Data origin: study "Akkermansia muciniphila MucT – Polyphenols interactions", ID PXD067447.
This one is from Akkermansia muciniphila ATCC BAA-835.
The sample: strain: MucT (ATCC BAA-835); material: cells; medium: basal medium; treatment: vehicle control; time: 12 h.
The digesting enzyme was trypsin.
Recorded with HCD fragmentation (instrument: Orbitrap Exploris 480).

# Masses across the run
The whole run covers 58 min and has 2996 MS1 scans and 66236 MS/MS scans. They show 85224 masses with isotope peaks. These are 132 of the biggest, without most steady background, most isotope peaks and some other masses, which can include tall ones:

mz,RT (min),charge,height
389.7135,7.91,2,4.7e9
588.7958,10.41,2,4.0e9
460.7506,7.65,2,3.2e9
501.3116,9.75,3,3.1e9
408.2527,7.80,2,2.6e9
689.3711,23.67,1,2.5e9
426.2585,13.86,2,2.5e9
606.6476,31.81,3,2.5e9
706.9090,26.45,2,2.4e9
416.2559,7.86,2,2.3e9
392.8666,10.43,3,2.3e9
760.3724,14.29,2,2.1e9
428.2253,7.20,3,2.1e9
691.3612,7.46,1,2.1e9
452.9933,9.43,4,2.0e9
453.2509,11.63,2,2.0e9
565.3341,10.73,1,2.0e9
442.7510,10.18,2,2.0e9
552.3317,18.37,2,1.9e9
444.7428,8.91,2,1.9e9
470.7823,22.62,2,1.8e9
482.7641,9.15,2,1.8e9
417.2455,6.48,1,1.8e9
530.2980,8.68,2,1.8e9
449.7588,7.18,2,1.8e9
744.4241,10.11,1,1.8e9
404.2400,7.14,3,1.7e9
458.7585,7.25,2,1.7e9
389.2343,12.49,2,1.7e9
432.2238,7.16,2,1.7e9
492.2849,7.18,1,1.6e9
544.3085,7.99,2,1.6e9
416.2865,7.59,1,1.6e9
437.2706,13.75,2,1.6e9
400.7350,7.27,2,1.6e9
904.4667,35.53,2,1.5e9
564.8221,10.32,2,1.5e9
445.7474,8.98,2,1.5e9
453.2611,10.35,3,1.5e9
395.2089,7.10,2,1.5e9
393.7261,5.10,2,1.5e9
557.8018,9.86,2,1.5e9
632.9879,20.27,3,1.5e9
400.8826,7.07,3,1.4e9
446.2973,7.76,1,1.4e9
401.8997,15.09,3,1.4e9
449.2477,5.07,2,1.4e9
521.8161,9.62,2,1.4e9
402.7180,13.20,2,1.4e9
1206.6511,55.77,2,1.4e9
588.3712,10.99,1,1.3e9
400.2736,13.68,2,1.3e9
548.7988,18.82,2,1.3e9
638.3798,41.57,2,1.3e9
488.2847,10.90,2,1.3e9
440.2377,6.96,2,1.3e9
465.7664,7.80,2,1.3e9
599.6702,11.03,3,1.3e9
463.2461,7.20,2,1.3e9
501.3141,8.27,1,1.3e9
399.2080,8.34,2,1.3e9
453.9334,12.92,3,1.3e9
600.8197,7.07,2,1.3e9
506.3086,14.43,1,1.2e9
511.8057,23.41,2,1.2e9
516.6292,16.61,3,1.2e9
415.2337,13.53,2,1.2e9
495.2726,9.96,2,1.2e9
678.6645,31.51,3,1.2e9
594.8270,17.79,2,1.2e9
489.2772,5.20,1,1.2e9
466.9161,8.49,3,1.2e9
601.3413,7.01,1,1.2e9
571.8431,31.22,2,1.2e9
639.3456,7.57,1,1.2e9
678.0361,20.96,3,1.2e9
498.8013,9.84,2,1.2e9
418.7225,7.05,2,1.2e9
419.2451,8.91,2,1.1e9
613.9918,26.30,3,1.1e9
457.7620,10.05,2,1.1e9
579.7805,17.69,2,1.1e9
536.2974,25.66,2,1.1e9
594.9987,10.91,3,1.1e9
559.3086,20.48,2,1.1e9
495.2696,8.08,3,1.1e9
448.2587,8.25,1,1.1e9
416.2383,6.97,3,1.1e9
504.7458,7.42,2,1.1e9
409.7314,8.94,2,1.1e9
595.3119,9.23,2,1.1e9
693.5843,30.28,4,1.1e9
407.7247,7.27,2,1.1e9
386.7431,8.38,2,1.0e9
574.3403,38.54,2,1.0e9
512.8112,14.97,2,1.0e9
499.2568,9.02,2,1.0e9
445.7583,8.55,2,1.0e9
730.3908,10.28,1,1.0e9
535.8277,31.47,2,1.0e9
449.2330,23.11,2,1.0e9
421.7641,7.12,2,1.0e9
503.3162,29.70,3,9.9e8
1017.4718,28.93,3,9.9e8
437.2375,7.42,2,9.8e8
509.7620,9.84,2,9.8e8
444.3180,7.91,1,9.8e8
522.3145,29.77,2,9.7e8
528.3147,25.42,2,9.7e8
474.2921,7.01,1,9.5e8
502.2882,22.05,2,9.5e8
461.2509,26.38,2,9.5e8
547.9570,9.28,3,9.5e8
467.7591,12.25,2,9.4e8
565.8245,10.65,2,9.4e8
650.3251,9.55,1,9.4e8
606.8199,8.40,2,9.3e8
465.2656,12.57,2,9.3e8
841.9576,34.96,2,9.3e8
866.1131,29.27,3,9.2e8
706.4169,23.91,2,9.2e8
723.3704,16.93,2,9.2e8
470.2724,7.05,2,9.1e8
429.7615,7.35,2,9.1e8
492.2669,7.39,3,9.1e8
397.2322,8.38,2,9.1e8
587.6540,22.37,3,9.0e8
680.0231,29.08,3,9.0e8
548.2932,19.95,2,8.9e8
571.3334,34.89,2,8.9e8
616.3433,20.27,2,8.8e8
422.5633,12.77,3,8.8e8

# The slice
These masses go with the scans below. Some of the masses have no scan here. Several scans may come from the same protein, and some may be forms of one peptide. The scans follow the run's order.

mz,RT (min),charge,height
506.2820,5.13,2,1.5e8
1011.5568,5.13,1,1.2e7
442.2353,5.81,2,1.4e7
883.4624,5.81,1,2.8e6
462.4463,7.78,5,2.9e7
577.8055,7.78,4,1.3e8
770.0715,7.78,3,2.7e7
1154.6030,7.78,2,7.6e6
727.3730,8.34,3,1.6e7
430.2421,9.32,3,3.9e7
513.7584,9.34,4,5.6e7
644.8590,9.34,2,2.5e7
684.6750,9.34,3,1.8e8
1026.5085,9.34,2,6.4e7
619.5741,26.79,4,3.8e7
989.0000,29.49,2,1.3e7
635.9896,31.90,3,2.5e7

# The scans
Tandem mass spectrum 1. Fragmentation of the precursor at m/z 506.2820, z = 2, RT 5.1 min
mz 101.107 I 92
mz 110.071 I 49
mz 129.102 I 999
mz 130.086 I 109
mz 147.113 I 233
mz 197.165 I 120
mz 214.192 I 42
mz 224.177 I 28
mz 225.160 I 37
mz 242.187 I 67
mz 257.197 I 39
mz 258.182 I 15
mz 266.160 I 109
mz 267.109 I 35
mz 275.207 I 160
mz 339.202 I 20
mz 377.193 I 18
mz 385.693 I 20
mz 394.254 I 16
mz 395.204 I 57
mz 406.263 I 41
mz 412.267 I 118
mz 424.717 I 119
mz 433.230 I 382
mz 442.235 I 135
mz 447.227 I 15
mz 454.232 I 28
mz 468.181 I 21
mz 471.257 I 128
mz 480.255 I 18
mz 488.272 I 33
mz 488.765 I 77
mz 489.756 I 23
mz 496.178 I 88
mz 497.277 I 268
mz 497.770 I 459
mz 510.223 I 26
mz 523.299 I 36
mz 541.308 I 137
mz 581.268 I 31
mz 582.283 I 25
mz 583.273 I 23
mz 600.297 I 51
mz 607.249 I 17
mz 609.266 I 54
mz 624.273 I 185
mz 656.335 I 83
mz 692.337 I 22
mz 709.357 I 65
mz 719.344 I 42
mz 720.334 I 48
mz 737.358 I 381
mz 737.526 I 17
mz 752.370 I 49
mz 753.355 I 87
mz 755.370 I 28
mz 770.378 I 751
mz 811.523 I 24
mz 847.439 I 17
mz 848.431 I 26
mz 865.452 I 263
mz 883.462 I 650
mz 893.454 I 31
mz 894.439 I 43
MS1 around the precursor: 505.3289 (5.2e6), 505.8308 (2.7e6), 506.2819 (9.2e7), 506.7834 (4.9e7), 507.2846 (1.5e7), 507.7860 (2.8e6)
Interpretation: KINDEHKK 99%
Source protein: DNA-directed RNA polymerase subunit beta (rpoB, B2UQY2)
Assigned peaks: a(1) 101.107; imm. H 110.071; y(1)-H2O 129.102; y(1)-NH3 130.086; y(1) 147.113; a(2) 214.192; b(2)-H2O 224.177; b(2)-NH3 225.160; b(2) 242.187; y(2)-H2O 257.197; y(2)-NH3 258.182; internal HK 266.160; internal EH 267.109; y(2) 275.207; b(3)-NH3 339.202; internal EHK-H2O 377.193; y(6)^2 385.693; y(3)-H2O 394.254; internal EHK 395.204; y(3) 412.267; b(7)-NH3^2 424.717; b(7)^2 433.230; y(7)^2 442.235; b(4)-NH3 454.232; b(4) 471.257; internal NDEH 496.178; prec-H2O^2 497.277; prec-NH3^2 497.770; y(4)-H2O 523.299; y(4) 541.308; b(5)-H2O 582.283; b(5)-NH3 583.273; b(5) 600.297; y(5) 656.335; b(6)-H2O 719.344; b(6)-NH3 720.334; b(6) 737.358; y(6)-H2O 752.370; y(6)-NH3 753.355; y(6) 770.378; b(7)-H2O 847.439; b(7)-NH3 848.431; b(7) 865.452; y(7) 883.462

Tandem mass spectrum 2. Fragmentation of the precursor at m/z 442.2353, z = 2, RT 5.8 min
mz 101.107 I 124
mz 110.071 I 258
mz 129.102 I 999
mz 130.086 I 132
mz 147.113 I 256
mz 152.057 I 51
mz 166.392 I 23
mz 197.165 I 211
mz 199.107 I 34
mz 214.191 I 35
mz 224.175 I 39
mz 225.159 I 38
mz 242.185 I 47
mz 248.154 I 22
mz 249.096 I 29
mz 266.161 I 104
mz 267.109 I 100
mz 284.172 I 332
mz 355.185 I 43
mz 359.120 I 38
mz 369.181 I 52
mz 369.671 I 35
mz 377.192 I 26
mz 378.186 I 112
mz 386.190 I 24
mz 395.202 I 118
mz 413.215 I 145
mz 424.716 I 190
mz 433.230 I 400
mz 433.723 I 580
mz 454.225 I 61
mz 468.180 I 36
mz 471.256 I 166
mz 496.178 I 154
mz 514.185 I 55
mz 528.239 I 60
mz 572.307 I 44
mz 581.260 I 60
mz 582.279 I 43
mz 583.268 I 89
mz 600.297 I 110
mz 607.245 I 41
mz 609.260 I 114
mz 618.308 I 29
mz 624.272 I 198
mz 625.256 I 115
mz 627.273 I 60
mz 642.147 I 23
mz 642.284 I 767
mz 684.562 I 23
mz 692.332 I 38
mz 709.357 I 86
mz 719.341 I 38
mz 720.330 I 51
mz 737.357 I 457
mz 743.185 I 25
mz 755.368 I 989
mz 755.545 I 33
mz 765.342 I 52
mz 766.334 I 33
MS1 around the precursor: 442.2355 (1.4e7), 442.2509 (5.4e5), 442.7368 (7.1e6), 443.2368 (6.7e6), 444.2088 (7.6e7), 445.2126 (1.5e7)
Against scan 1, this peptide measures about 128.09 Da lighter. The peaks in common include that scan's b(2), b(4), b(5), b(6) and y(1). Moved by the same mass, divided by the ion's charge: that scan's b(7)^2 to 369.181 (b(6)^2 here), y(3) to 284.172 (y(2) here), y(4) to 413.215 (y(3) here), y(5) to 528.239 (y(4) here), y(6) to 642.284 (y(5) here).
Interpretation: KINDEHK 99%
Source protein: DNA-directed RNA polymerase subunit beta (rpoB, B2UQY2)
Assigned peaks: a(1) 101.107; imm. H 110.071; y(1)-H2O 129.102; y(1)-NH3 130.086; y(1) 147.113; a(2) 214.191; b(2)-H2O 224.175; b(2)-NH3 225.159; b(2) 242.185; internal EH-H2O 249.096; y(2)-H2O 266.161; internal EH 267.109; y(2) 284.172; internal NDE 359.120; b(6)^2 369.181; y(6)-NH3^2 369.671; y(6)^2 378.186; y(3)-H2O 395.202; y(3) 413.215; prec-H2O^2 433.230; prec-NH3^2 433.723; b(4)-NH3 454.225; b(4) 471.256; internal NDEH 496.178; y(4) 528.239; a(5) 572.307; b(5)-NH3 583.268; b(5) 600.297; y(5)-H2O 624.272; y(5)-NH3 625.256; y(5) 642.284; a(6) 709.357; b(6)-H2O 719.341; b(6)-NH3 720.330; b(6) 737.357; y(6) 755.368

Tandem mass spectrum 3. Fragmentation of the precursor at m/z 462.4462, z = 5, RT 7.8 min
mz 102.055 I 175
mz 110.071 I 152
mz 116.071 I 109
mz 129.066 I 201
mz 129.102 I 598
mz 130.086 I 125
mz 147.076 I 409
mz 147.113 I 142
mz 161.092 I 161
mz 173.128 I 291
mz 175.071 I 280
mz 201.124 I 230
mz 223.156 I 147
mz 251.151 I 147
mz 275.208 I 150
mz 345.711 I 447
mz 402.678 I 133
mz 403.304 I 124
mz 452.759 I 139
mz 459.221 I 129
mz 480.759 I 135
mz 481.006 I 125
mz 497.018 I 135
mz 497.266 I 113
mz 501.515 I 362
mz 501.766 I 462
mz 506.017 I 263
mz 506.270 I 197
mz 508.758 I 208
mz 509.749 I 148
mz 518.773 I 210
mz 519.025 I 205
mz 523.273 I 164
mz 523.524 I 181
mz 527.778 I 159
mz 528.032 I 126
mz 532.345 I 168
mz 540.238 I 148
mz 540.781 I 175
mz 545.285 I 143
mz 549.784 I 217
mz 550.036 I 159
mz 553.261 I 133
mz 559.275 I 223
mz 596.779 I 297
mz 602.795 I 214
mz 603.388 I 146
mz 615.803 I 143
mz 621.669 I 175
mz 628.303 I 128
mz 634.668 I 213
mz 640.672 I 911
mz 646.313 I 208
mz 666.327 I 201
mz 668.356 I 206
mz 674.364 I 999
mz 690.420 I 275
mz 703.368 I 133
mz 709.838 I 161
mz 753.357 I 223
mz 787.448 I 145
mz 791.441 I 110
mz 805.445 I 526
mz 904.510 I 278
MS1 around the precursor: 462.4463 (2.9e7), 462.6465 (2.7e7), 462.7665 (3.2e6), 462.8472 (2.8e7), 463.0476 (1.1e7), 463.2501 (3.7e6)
Interpretation: ISSTGSGHHRGDLVVDSAEKKK 99%
Source protein: DNA-directed RNA polymerase subunit beta (rpoB, B2UQY2)
Assigned peaks: imm. E 102.055; imm. H 110.071; y(1)-H2O 129.102; y(1)-NH3 130.086; internal SS-CO 147.076; y(1) 147.113; a(2) 173.128; internal SS 175.071; b(2) 201.124; y(2) 275.208; y(6)^2 345.711; y(3) 403.304; y(8)^2 452.759; y(4) 532.345; b(12)^2 596.779; y(5) 603.388; y(17)^3 621.669; y(18)^3 640.672; y(19)^3 674.364; y(6) 690.420; y(20)^3 703.368; y(14)^2 791.441; y(7) 805.445; y(8) 904.510

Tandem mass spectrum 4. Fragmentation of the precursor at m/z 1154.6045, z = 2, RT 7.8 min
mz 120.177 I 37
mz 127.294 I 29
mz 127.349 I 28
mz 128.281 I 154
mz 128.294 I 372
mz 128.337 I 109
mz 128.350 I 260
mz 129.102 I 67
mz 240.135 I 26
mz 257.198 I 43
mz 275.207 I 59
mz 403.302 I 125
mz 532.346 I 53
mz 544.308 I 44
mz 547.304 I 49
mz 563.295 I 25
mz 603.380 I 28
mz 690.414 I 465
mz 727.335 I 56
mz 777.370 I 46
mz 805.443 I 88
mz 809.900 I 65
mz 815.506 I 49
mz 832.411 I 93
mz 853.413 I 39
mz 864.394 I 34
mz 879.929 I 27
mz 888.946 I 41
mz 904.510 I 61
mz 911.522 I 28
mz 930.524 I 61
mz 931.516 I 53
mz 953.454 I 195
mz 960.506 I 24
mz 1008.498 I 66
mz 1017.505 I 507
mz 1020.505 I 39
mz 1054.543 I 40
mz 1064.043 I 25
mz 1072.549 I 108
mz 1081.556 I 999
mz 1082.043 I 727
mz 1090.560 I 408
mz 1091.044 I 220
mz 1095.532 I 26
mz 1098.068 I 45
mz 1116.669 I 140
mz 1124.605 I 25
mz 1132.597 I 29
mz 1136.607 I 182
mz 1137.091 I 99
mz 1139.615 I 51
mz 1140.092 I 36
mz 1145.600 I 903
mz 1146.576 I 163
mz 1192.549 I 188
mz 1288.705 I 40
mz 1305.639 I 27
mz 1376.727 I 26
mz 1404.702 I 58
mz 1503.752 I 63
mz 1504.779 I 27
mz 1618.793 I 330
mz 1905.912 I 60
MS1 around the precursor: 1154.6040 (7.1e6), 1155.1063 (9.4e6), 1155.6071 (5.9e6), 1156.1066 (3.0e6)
Same neutral mass as scan 3, in a different charge state and at about the same time. The peaks in common include scan 3's y(2), y(3), y(4), y(5), y(6), y(7) and y(8).
Interpretation: ISSTGSGHHRGDLVVDSAEKKK 99%
Source protein: DNA-directed RNA polymerase subunit beta (rpoB, B2UQY2)
Assigned peaks: y(1)-H2O 129.102; y(2)-H2O 257.198; y(2) 275.207; y(3) 403.302; y(4) 532.346; y(5) 603.380; y(6) 690.414; b(8) 727.335; y(7) 805.443; b(16)^2 809.900; b(17)^2 853.413; b(9) 864.394; b(18)-H2O^2 879.929; b(18)^2 888.946; y(8) 904.510; b(19)^2 953.454; y(18)^2 960.506; b(20)-H2O^2 1008.498; b(20)^2 1017.505; b(10) 1020.505; y(20)^2 1054.543; b(21)-H2O^2 1072.549; b(21)^2 1081.556; y(21)^2 1098.068; y(10) 1116.669; prec-H2O^2 1145.600; b(12) 1192.549; y(12) 1288.705; b(13) 1305.639; b(14) 1404.702; b(15) 1503.752; b(16) 1618.793; b(19) 1905.912

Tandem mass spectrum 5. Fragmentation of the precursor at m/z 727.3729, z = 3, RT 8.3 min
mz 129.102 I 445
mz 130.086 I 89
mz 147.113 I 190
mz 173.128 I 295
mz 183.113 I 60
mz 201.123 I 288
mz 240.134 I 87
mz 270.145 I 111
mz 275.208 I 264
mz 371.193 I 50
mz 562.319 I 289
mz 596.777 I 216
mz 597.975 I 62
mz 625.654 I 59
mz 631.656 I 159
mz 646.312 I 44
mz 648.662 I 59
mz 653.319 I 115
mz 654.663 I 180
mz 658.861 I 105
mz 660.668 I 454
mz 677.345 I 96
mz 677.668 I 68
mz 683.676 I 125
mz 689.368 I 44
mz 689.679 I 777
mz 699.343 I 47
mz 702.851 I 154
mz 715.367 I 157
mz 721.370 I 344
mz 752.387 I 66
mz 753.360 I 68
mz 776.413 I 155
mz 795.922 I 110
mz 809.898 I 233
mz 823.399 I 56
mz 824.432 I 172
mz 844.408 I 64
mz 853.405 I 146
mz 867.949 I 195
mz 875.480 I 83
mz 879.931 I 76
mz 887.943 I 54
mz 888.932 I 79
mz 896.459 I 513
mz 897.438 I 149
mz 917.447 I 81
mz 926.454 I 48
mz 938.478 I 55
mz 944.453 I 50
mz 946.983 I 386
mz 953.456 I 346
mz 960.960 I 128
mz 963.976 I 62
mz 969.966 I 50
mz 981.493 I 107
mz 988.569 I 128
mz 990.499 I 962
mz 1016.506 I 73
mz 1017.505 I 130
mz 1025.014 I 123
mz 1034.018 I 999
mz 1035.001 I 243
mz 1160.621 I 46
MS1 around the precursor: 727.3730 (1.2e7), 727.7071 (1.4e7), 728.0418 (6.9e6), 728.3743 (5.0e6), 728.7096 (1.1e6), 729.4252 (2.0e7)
Compared with scan 4, this peptide measures about 128.10 Da lighter. Recurring here: scan 4's b(16)^2, b(18)^2, b(19)^2, b(20)^2 and y(2). Shifted by that mass: scan 4's y(6) to 562.319 (y(5) here), y(7) to 677.345 (y(6) here), y(8) to 776.413 (y(7) here), y(10) to 988.569 (y(9) here), y(12) to 1160.621 (y(11) here).
Interpretation: ISSTGSGHHRGDLVVDSAEKK 99%
Source protein: DNA-directed RNA polymerase subunit beta (rpoB, B2UQY2)
Assigned peaks: y(1)-H2O 129.102; y(1)-NH3 130.086; y(1) 147.113; a(2) 173.128; b(2)-H2O 183.113; b(2) 201.123; b(3)-H2O 270.145; y(2) 275.208; b(4)-H2O 371.193; y(5) 562.319; b(12)^2 596.777; y(18)^3 631.656; b(13)^2 653.319; y(12)^2 658.861; y(19)^3 660.668; y(6) 677.345; y(20)^3 689.679; b(14)^2 702.851; prec-H2O^3 721.370; b(15)^2 752.387; y(7) 776.413; y(14)^2 795.922; b(16)^2 809.898; y(15)^2 824.432; b(17)-H2O^2 844.408; y(16)^2 867.949; y(8) 875.480; b(18)-H2O^2 879.931; y(17)-NH3^2 887.943; b(18)^2 888.932; y(17)^2 896.459; b(19)-H2O^2 944.453; y(18)^2 946.983; b(19)^2 953.456; y(19)-H2O^2 981.493; y(9) 988.569; y(19)^2 990.499; b(20)^2 1017.505; y(20)-H2O^2 1025.014; y(20)^2 1034.018; y(11) 1160.621

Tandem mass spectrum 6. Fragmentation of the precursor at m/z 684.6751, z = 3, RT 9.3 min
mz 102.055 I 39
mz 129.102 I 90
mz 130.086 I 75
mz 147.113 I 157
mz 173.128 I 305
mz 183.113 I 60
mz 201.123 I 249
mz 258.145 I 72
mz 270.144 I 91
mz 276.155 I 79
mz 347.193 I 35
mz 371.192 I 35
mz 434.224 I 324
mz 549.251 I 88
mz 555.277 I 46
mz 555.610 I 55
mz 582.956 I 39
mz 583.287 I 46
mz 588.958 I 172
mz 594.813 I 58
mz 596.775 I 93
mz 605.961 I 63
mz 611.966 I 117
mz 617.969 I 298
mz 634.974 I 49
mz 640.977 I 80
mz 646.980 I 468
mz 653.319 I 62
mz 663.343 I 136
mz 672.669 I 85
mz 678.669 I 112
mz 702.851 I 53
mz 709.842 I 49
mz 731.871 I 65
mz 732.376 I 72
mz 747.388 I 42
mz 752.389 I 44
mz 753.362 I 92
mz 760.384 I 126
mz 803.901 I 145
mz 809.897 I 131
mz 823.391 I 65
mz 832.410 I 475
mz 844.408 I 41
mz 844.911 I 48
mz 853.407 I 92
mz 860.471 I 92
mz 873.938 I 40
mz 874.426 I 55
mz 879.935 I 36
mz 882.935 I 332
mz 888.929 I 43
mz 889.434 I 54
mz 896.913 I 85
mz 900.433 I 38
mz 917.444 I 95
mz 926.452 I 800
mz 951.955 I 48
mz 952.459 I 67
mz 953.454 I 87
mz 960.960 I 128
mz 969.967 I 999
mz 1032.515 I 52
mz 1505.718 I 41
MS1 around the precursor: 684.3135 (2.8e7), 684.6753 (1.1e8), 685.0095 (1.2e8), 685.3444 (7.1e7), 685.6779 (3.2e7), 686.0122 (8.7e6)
Compared with scan 5, the neutral mass is about 128.09 Da lighter. Recurring here: that scan's b(12)^2, b(13)^2, b(14)^2, b(15)^2, b(16)^2, b(18)^2, b(19)^2 and y(1). Shifted by that mass: that scan's y(5) to 434.224 (y(4) here), y(6) to 549.251 (y(5) here), y(8) to 747.388 (y(7) here), y(9) to 860.471 (y(8) here), y(11) to 1032.515 (y(10) here).
Interpretation: ISSTGSGHHRGDLVVDSAEK 99%
Source protein: DNA-directed RNA polymerase subunit beta (rpoB, B2UQY2)
Assigned peaks: imm. E 102.055; y(1)-H2O 129.102; y(1)-NH3 130.086; y(1) 147.113; a(2) 173.128; b(2)-H2O 183.113; b(2) 201.123; y(2)-H2O 258.145; b(3)-H2O 270.144; y(2) 276.155; y(3) 347.193; b(4)-H2O 371.192; y(4) 434.224; y(5) 549.251; y(17)^3 588.958; y(11)^2 594.813; b(12)^2 596.775; y(18)^3 617.969; y(19)^3 646.980; b(13)^2 653.319; y(12)^2 663.343; prec-H2O^3 678.669; b(14)^2 702.851; y(13)^2 731.871; y(13)^2 13C 732.376; y(7) 747.388; b(15)^2 752.389; y(14)^2 760.384; y(15)^2 803.901; b(16)^2 809.897; y(16)^2 832.410; b(17)-H2O^2 844.408; b(17)-H2O^2 13C 844.911; b(17)^2 853.407; y(8) 860.471; y(17)-NH3^2 874.426; b(18)-H2O^2 879.935; y(17)^2 882.935; b(18)^2 888.929; b(18)^2 13C 889.434; y(18)-H2O^2 917.444; y(18)^2 926.452; b(19)^2 953.454; y(19)-H2O^2 960.960; y(19)^2 969.967; y(10) 1032.515

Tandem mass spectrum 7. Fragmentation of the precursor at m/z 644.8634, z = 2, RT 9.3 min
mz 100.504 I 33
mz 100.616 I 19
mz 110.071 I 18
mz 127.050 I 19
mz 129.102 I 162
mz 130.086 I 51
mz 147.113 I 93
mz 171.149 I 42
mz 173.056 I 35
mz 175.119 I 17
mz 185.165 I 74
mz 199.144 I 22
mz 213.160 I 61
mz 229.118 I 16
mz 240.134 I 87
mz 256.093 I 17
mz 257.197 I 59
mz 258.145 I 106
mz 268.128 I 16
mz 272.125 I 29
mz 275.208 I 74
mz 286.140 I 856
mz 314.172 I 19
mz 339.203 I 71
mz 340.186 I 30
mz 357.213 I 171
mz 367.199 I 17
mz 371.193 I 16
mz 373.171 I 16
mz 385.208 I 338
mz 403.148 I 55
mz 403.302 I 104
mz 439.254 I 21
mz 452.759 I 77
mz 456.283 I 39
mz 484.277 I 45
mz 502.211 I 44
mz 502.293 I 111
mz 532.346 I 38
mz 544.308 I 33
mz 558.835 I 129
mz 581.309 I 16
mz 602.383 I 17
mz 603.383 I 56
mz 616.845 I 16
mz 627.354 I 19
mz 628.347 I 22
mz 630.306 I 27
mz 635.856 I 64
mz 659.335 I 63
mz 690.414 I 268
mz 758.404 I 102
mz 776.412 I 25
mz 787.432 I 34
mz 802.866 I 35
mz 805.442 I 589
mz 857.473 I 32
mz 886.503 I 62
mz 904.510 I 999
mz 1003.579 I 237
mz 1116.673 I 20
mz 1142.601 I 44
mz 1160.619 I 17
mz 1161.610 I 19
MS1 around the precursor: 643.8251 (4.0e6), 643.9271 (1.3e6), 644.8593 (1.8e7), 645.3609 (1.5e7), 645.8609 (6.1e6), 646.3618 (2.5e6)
Relative to scan 4, this peptide measures about 1019.48 Da lighter. Recurring here: that scan's y(2), y(3), y(4), y(5), y(6), y(7), y(8) and y(10). Shifted by that mass: scan 4's b(15) to 484.277 (b(5) here).
Interpretation: GDLVVDSAEKKK 90%
Source protein: DNA-directed RNA polymerase subunit beta (rpoB, B2UQY2)
Assigned peaks: y(1)-H2O 129.102; y(1)-NH3 130.086; y(1) 147.113; internal VV-CO 171.149; b(2) 173.056; internal LV-CO 185.165; internal VV 199.144; internal LV 213.160; internal DL 229.118; y(2)-H2O 257.197; a(3) 258.145; b(3)-H2O 268.128; y(2) 275.208; b(3) 286.140; internal VVD 314.172; a(4) 357.213; b(4)-H2O 367.199; internal VDSA 373.171; b(4) 385.208; internal DSAE 403.148; y(3) 403.302; y(8)^2 452.759; a(5) 456.283; b(5) 484.277; y(9)^2 502.293; y(4) 532.346; y(10)^2 558.835; y(5) 603.383; prec-H2O^2 635.856; y(6) 690.414; y(7)-H2O 787.432; y(7) 805.442; y(8)-H2O 886.503; y(8) 904.510; y(9) 1003.579; y(10) 1116.673; b(11) 1142.601

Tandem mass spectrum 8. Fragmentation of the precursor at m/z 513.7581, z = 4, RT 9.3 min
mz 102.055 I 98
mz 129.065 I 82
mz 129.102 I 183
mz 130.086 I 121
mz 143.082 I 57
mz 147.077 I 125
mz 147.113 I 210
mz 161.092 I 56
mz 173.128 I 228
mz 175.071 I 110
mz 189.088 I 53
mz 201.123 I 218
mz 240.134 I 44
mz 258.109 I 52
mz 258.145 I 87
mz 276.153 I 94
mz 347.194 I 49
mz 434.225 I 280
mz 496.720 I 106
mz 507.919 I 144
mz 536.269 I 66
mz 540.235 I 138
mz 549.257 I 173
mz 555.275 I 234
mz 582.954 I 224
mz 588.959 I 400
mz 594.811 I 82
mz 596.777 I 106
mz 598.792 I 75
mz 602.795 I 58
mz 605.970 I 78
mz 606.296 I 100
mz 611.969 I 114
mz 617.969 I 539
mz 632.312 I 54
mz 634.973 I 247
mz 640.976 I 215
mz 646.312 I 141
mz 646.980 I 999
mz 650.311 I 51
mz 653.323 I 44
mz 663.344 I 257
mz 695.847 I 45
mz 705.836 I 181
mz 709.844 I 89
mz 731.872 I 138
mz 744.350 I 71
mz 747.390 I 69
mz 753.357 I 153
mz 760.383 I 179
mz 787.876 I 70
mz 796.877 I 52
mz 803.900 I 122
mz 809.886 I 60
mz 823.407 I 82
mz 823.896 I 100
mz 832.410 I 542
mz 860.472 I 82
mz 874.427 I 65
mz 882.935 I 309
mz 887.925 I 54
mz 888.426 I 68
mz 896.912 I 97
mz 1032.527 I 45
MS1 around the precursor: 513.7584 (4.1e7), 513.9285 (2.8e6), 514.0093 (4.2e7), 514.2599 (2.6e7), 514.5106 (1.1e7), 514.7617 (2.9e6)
Same neutral mass as scan 6, at another charge and at about the same time. Shared peaks include that scan's y(13)^2, y(14)^2, y(15)^2, y(16)^2, y(17)^2, y(17)^3, y(18)^3 and y(19)^3.
Interpretation: ISSTGSGHHRGDLVVDSAEK 99%
Source protein: DNA-directed RNA polymerase subunit beta (rpoB, B2UQY2)
Assigned peaks: imm. E 102.055; y(1)-H2O 129.102; y(1)-NH3 130.086; internal SS-CO 147.077; y(1) 147.113; internal ST-CO 161.092; a(2) 173.128; internal SS 175.071; internal ST 189.088; b(2) 201.123; y(2)-H2O 258.145; y(2) 276.153; y(3) 347.194; y(4) 434.225; y(15)^3 536.269; y(5) 549.257; y(16)^3 555.275; y(17)^3 588.959; y(11)^2 594.811; b(12)^2 596.777; y(18)^3 617.969; y(19)^3 646.980; b(13)^2 653.323; y(12)^2 663.344; y(13)^2 731.872; y(7) 747.390; y(14)^2 760.383; y(15)^2 803.900; y(16)-H2O^2 823.407; y(16)-NH3^2 823.896; y(16)^2 832.410; y(8) 860.472; y(17)-NH3^2 874.427; y(17)^2 882.935; y(10) 1032.527

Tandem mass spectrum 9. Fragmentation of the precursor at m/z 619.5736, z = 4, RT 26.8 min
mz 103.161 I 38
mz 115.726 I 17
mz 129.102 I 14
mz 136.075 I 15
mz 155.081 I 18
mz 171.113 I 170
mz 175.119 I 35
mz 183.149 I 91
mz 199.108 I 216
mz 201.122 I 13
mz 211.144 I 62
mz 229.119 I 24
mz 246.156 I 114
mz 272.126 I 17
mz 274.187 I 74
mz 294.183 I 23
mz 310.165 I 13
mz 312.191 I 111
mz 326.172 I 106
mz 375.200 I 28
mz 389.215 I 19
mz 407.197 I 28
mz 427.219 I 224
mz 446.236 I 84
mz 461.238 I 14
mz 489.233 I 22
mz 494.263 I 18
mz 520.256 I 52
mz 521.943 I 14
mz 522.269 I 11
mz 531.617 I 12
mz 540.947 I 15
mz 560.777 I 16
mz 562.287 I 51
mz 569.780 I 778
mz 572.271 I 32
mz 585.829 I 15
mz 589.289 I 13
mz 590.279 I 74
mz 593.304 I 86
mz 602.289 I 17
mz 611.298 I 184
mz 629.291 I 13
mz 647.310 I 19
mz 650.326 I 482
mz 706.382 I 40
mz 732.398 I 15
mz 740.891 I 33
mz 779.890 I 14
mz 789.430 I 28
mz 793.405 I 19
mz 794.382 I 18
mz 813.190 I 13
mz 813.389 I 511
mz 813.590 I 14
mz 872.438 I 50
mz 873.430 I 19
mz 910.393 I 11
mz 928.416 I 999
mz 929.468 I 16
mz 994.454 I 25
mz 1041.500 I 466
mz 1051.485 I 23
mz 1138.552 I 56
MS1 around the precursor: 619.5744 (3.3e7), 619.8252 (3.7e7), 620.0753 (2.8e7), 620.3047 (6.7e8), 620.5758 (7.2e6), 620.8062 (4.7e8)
Interpretation: AAEVKDTSLRVPSGC[Propionamide]TGIVMDVR 40%
Source protein: DNA-directed RNA polymerase subunit beta (rpoB, B2UQY2), if the peptide is right
Assigned peaks: y(1) 175.119; b(3) 272.126; y(2) 274.187; y(5)^2 310.165; y(3) 389.215; y(4) 520.256; b(11)^2 585.829; b(14)^2 706.382; y(7) 789.430; b(15)^2 793.405; b(17)^2 872.438

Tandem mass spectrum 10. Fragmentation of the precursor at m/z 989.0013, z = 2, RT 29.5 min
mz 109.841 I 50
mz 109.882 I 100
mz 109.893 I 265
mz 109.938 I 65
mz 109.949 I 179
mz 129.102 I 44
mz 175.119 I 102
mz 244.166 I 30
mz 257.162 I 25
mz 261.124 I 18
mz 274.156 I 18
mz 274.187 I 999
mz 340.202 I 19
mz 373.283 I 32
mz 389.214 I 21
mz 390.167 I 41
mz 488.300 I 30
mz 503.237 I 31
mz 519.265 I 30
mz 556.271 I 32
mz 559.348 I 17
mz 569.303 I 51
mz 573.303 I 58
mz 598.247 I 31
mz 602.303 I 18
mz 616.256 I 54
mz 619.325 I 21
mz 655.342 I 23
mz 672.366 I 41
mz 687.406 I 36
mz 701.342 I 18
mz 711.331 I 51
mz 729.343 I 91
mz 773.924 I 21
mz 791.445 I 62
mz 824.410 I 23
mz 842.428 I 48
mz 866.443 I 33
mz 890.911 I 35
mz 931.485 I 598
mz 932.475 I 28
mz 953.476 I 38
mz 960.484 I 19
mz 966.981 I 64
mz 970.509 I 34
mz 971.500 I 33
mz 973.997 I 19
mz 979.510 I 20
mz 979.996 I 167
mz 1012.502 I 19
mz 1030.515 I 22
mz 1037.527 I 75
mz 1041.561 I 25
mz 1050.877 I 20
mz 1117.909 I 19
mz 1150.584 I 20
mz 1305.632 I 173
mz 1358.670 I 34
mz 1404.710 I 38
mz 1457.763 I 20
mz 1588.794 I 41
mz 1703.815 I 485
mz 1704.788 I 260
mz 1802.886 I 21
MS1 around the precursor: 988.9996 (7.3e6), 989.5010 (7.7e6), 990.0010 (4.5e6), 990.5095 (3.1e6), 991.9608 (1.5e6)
Interpretation: DTSLRVPSGC[Propionamide]TGIVMDVR 35%
Source protein: DNA-directed RNA polymerase subunit beta (rpoB, B2UQY2), if the peptide is right
Assigned peaks: y(1) 175.119; y(2)-NH3 257.162; y(2) 274.187; y(3) 389.214; y(4)-NH3 503.237; b(5)-NH3 556.271; b(5) 573.303; y(5)-NH3 602.303; y(5) 619.325; b(6)-NH3 655.342; b(6) 672.366; y(17)^2 931.485; prec-H2O^2 979.996; y(12) 1305.632; b(13) 1358.670; y(13) 1404.710; b(14) 1457.763; b(15) 1588.794; b(16) 1703.815; b(17) 1802.886

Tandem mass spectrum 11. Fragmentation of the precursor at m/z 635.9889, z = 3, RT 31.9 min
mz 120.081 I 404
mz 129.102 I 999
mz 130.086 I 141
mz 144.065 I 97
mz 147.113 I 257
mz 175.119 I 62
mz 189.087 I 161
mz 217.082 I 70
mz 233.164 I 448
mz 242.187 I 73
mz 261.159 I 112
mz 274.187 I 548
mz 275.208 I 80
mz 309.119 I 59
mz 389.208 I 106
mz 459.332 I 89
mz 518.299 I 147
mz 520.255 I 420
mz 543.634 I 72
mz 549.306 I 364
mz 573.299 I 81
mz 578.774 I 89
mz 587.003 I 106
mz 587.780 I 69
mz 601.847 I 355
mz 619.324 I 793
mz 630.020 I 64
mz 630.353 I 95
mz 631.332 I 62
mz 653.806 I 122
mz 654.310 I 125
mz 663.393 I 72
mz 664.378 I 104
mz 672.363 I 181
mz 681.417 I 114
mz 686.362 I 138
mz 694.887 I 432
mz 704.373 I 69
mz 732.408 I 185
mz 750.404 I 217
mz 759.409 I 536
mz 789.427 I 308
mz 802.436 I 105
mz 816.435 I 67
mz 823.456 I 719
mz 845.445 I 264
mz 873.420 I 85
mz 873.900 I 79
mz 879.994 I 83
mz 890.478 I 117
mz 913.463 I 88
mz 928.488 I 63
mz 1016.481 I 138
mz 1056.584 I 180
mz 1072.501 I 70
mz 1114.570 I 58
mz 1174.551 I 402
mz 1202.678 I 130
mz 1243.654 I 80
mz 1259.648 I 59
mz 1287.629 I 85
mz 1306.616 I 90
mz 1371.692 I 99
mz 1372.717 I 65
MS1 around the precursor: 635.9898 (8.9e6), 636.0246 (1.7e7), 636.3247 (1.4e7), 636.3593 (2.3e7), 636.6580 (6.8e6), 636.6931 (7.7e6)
Interpretation: DTSLRVPSGCTGIVMDVR 99%
Source protein: DNA-directed RNA polymerase subunit beta (rpoB, B2UQY2)
Assigned peaks: y(1) 175.119; a(2) 189.087; b(2) 217.082; y(2) 274.187; y(4) 520.255; b(5) 573.299; b(12)-H2O^2 578.774; b(12)^2 587.780; y(5) 619.324; b(6) 672.363; y(6) 732.408; y(7) 789.427; y(16)^2 845.445; y(8) 890.478; b(10) 1016.481; b(12) 1174.551; a(13) 1259.648; b(13) 1287.629

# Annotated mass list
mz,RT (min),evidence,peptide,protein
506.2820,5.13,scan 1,KINDEHKK,rpoB
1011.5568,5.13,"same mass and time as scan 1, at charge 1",KINDEHKK,rpoB
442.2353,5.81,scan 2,KINDEHK,rpoB
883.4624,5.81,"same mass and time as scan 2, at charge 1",KINDEHK,rpoB
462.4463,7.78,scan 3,ISSTGSGHHRGDLVVDSAEKKK,rpoB
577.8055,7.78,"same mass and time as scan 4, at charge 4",ISSTGSGHHRGDLVVDSAEKKK,rpoB
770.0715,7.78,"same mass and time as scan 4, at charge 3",ISSTGSGHHRGDLVVDSAEKKK,rpoB
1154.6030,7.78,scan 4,ISSTGSGHHRGDLVVDSAEKKK,rpoB
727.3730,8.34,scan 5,ISSTGSGHHRGDLVVDSAEKK,rpoB
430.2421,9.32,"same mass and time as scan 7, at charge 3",GDLVVDSAEKKK,rpoB
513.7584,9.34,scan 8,ISSTGSGHHRGDLVVDSAEK,rpoB
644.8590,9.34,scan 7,GDLVVDSAEKKK,rpoB
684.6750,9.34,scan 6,ISSTGSGHHRGDLVVDSAEK,rpoB
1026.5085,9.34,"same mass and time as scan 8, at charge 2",ISSTGSGHHRGDLVVDSAEK,rpoB
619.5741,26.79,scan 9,AAEVKDTSLRVPSGC[Propionamide]TGIVMDVR (only a guess),"rpoB, if the peptide is right"
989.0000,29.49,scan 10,DTSLRVPSGC[Propionamide]TGIVMDVR (only a guess),"rpoB, if the peptide is right"
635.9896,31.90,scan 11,DTSLRVPSGCTGIVMDVR,rpoB

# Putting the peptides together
- Scans 1, 2, 3, 4, 5, 6, 7, 8 and 11: 7 peptides of DNA-directed RNA polymerase subunit beta (rpoB, B2UQY2). These scans cover residues 863-902 and 906-913 of its 1312 residues. Scans 9 and 10 may belong here too.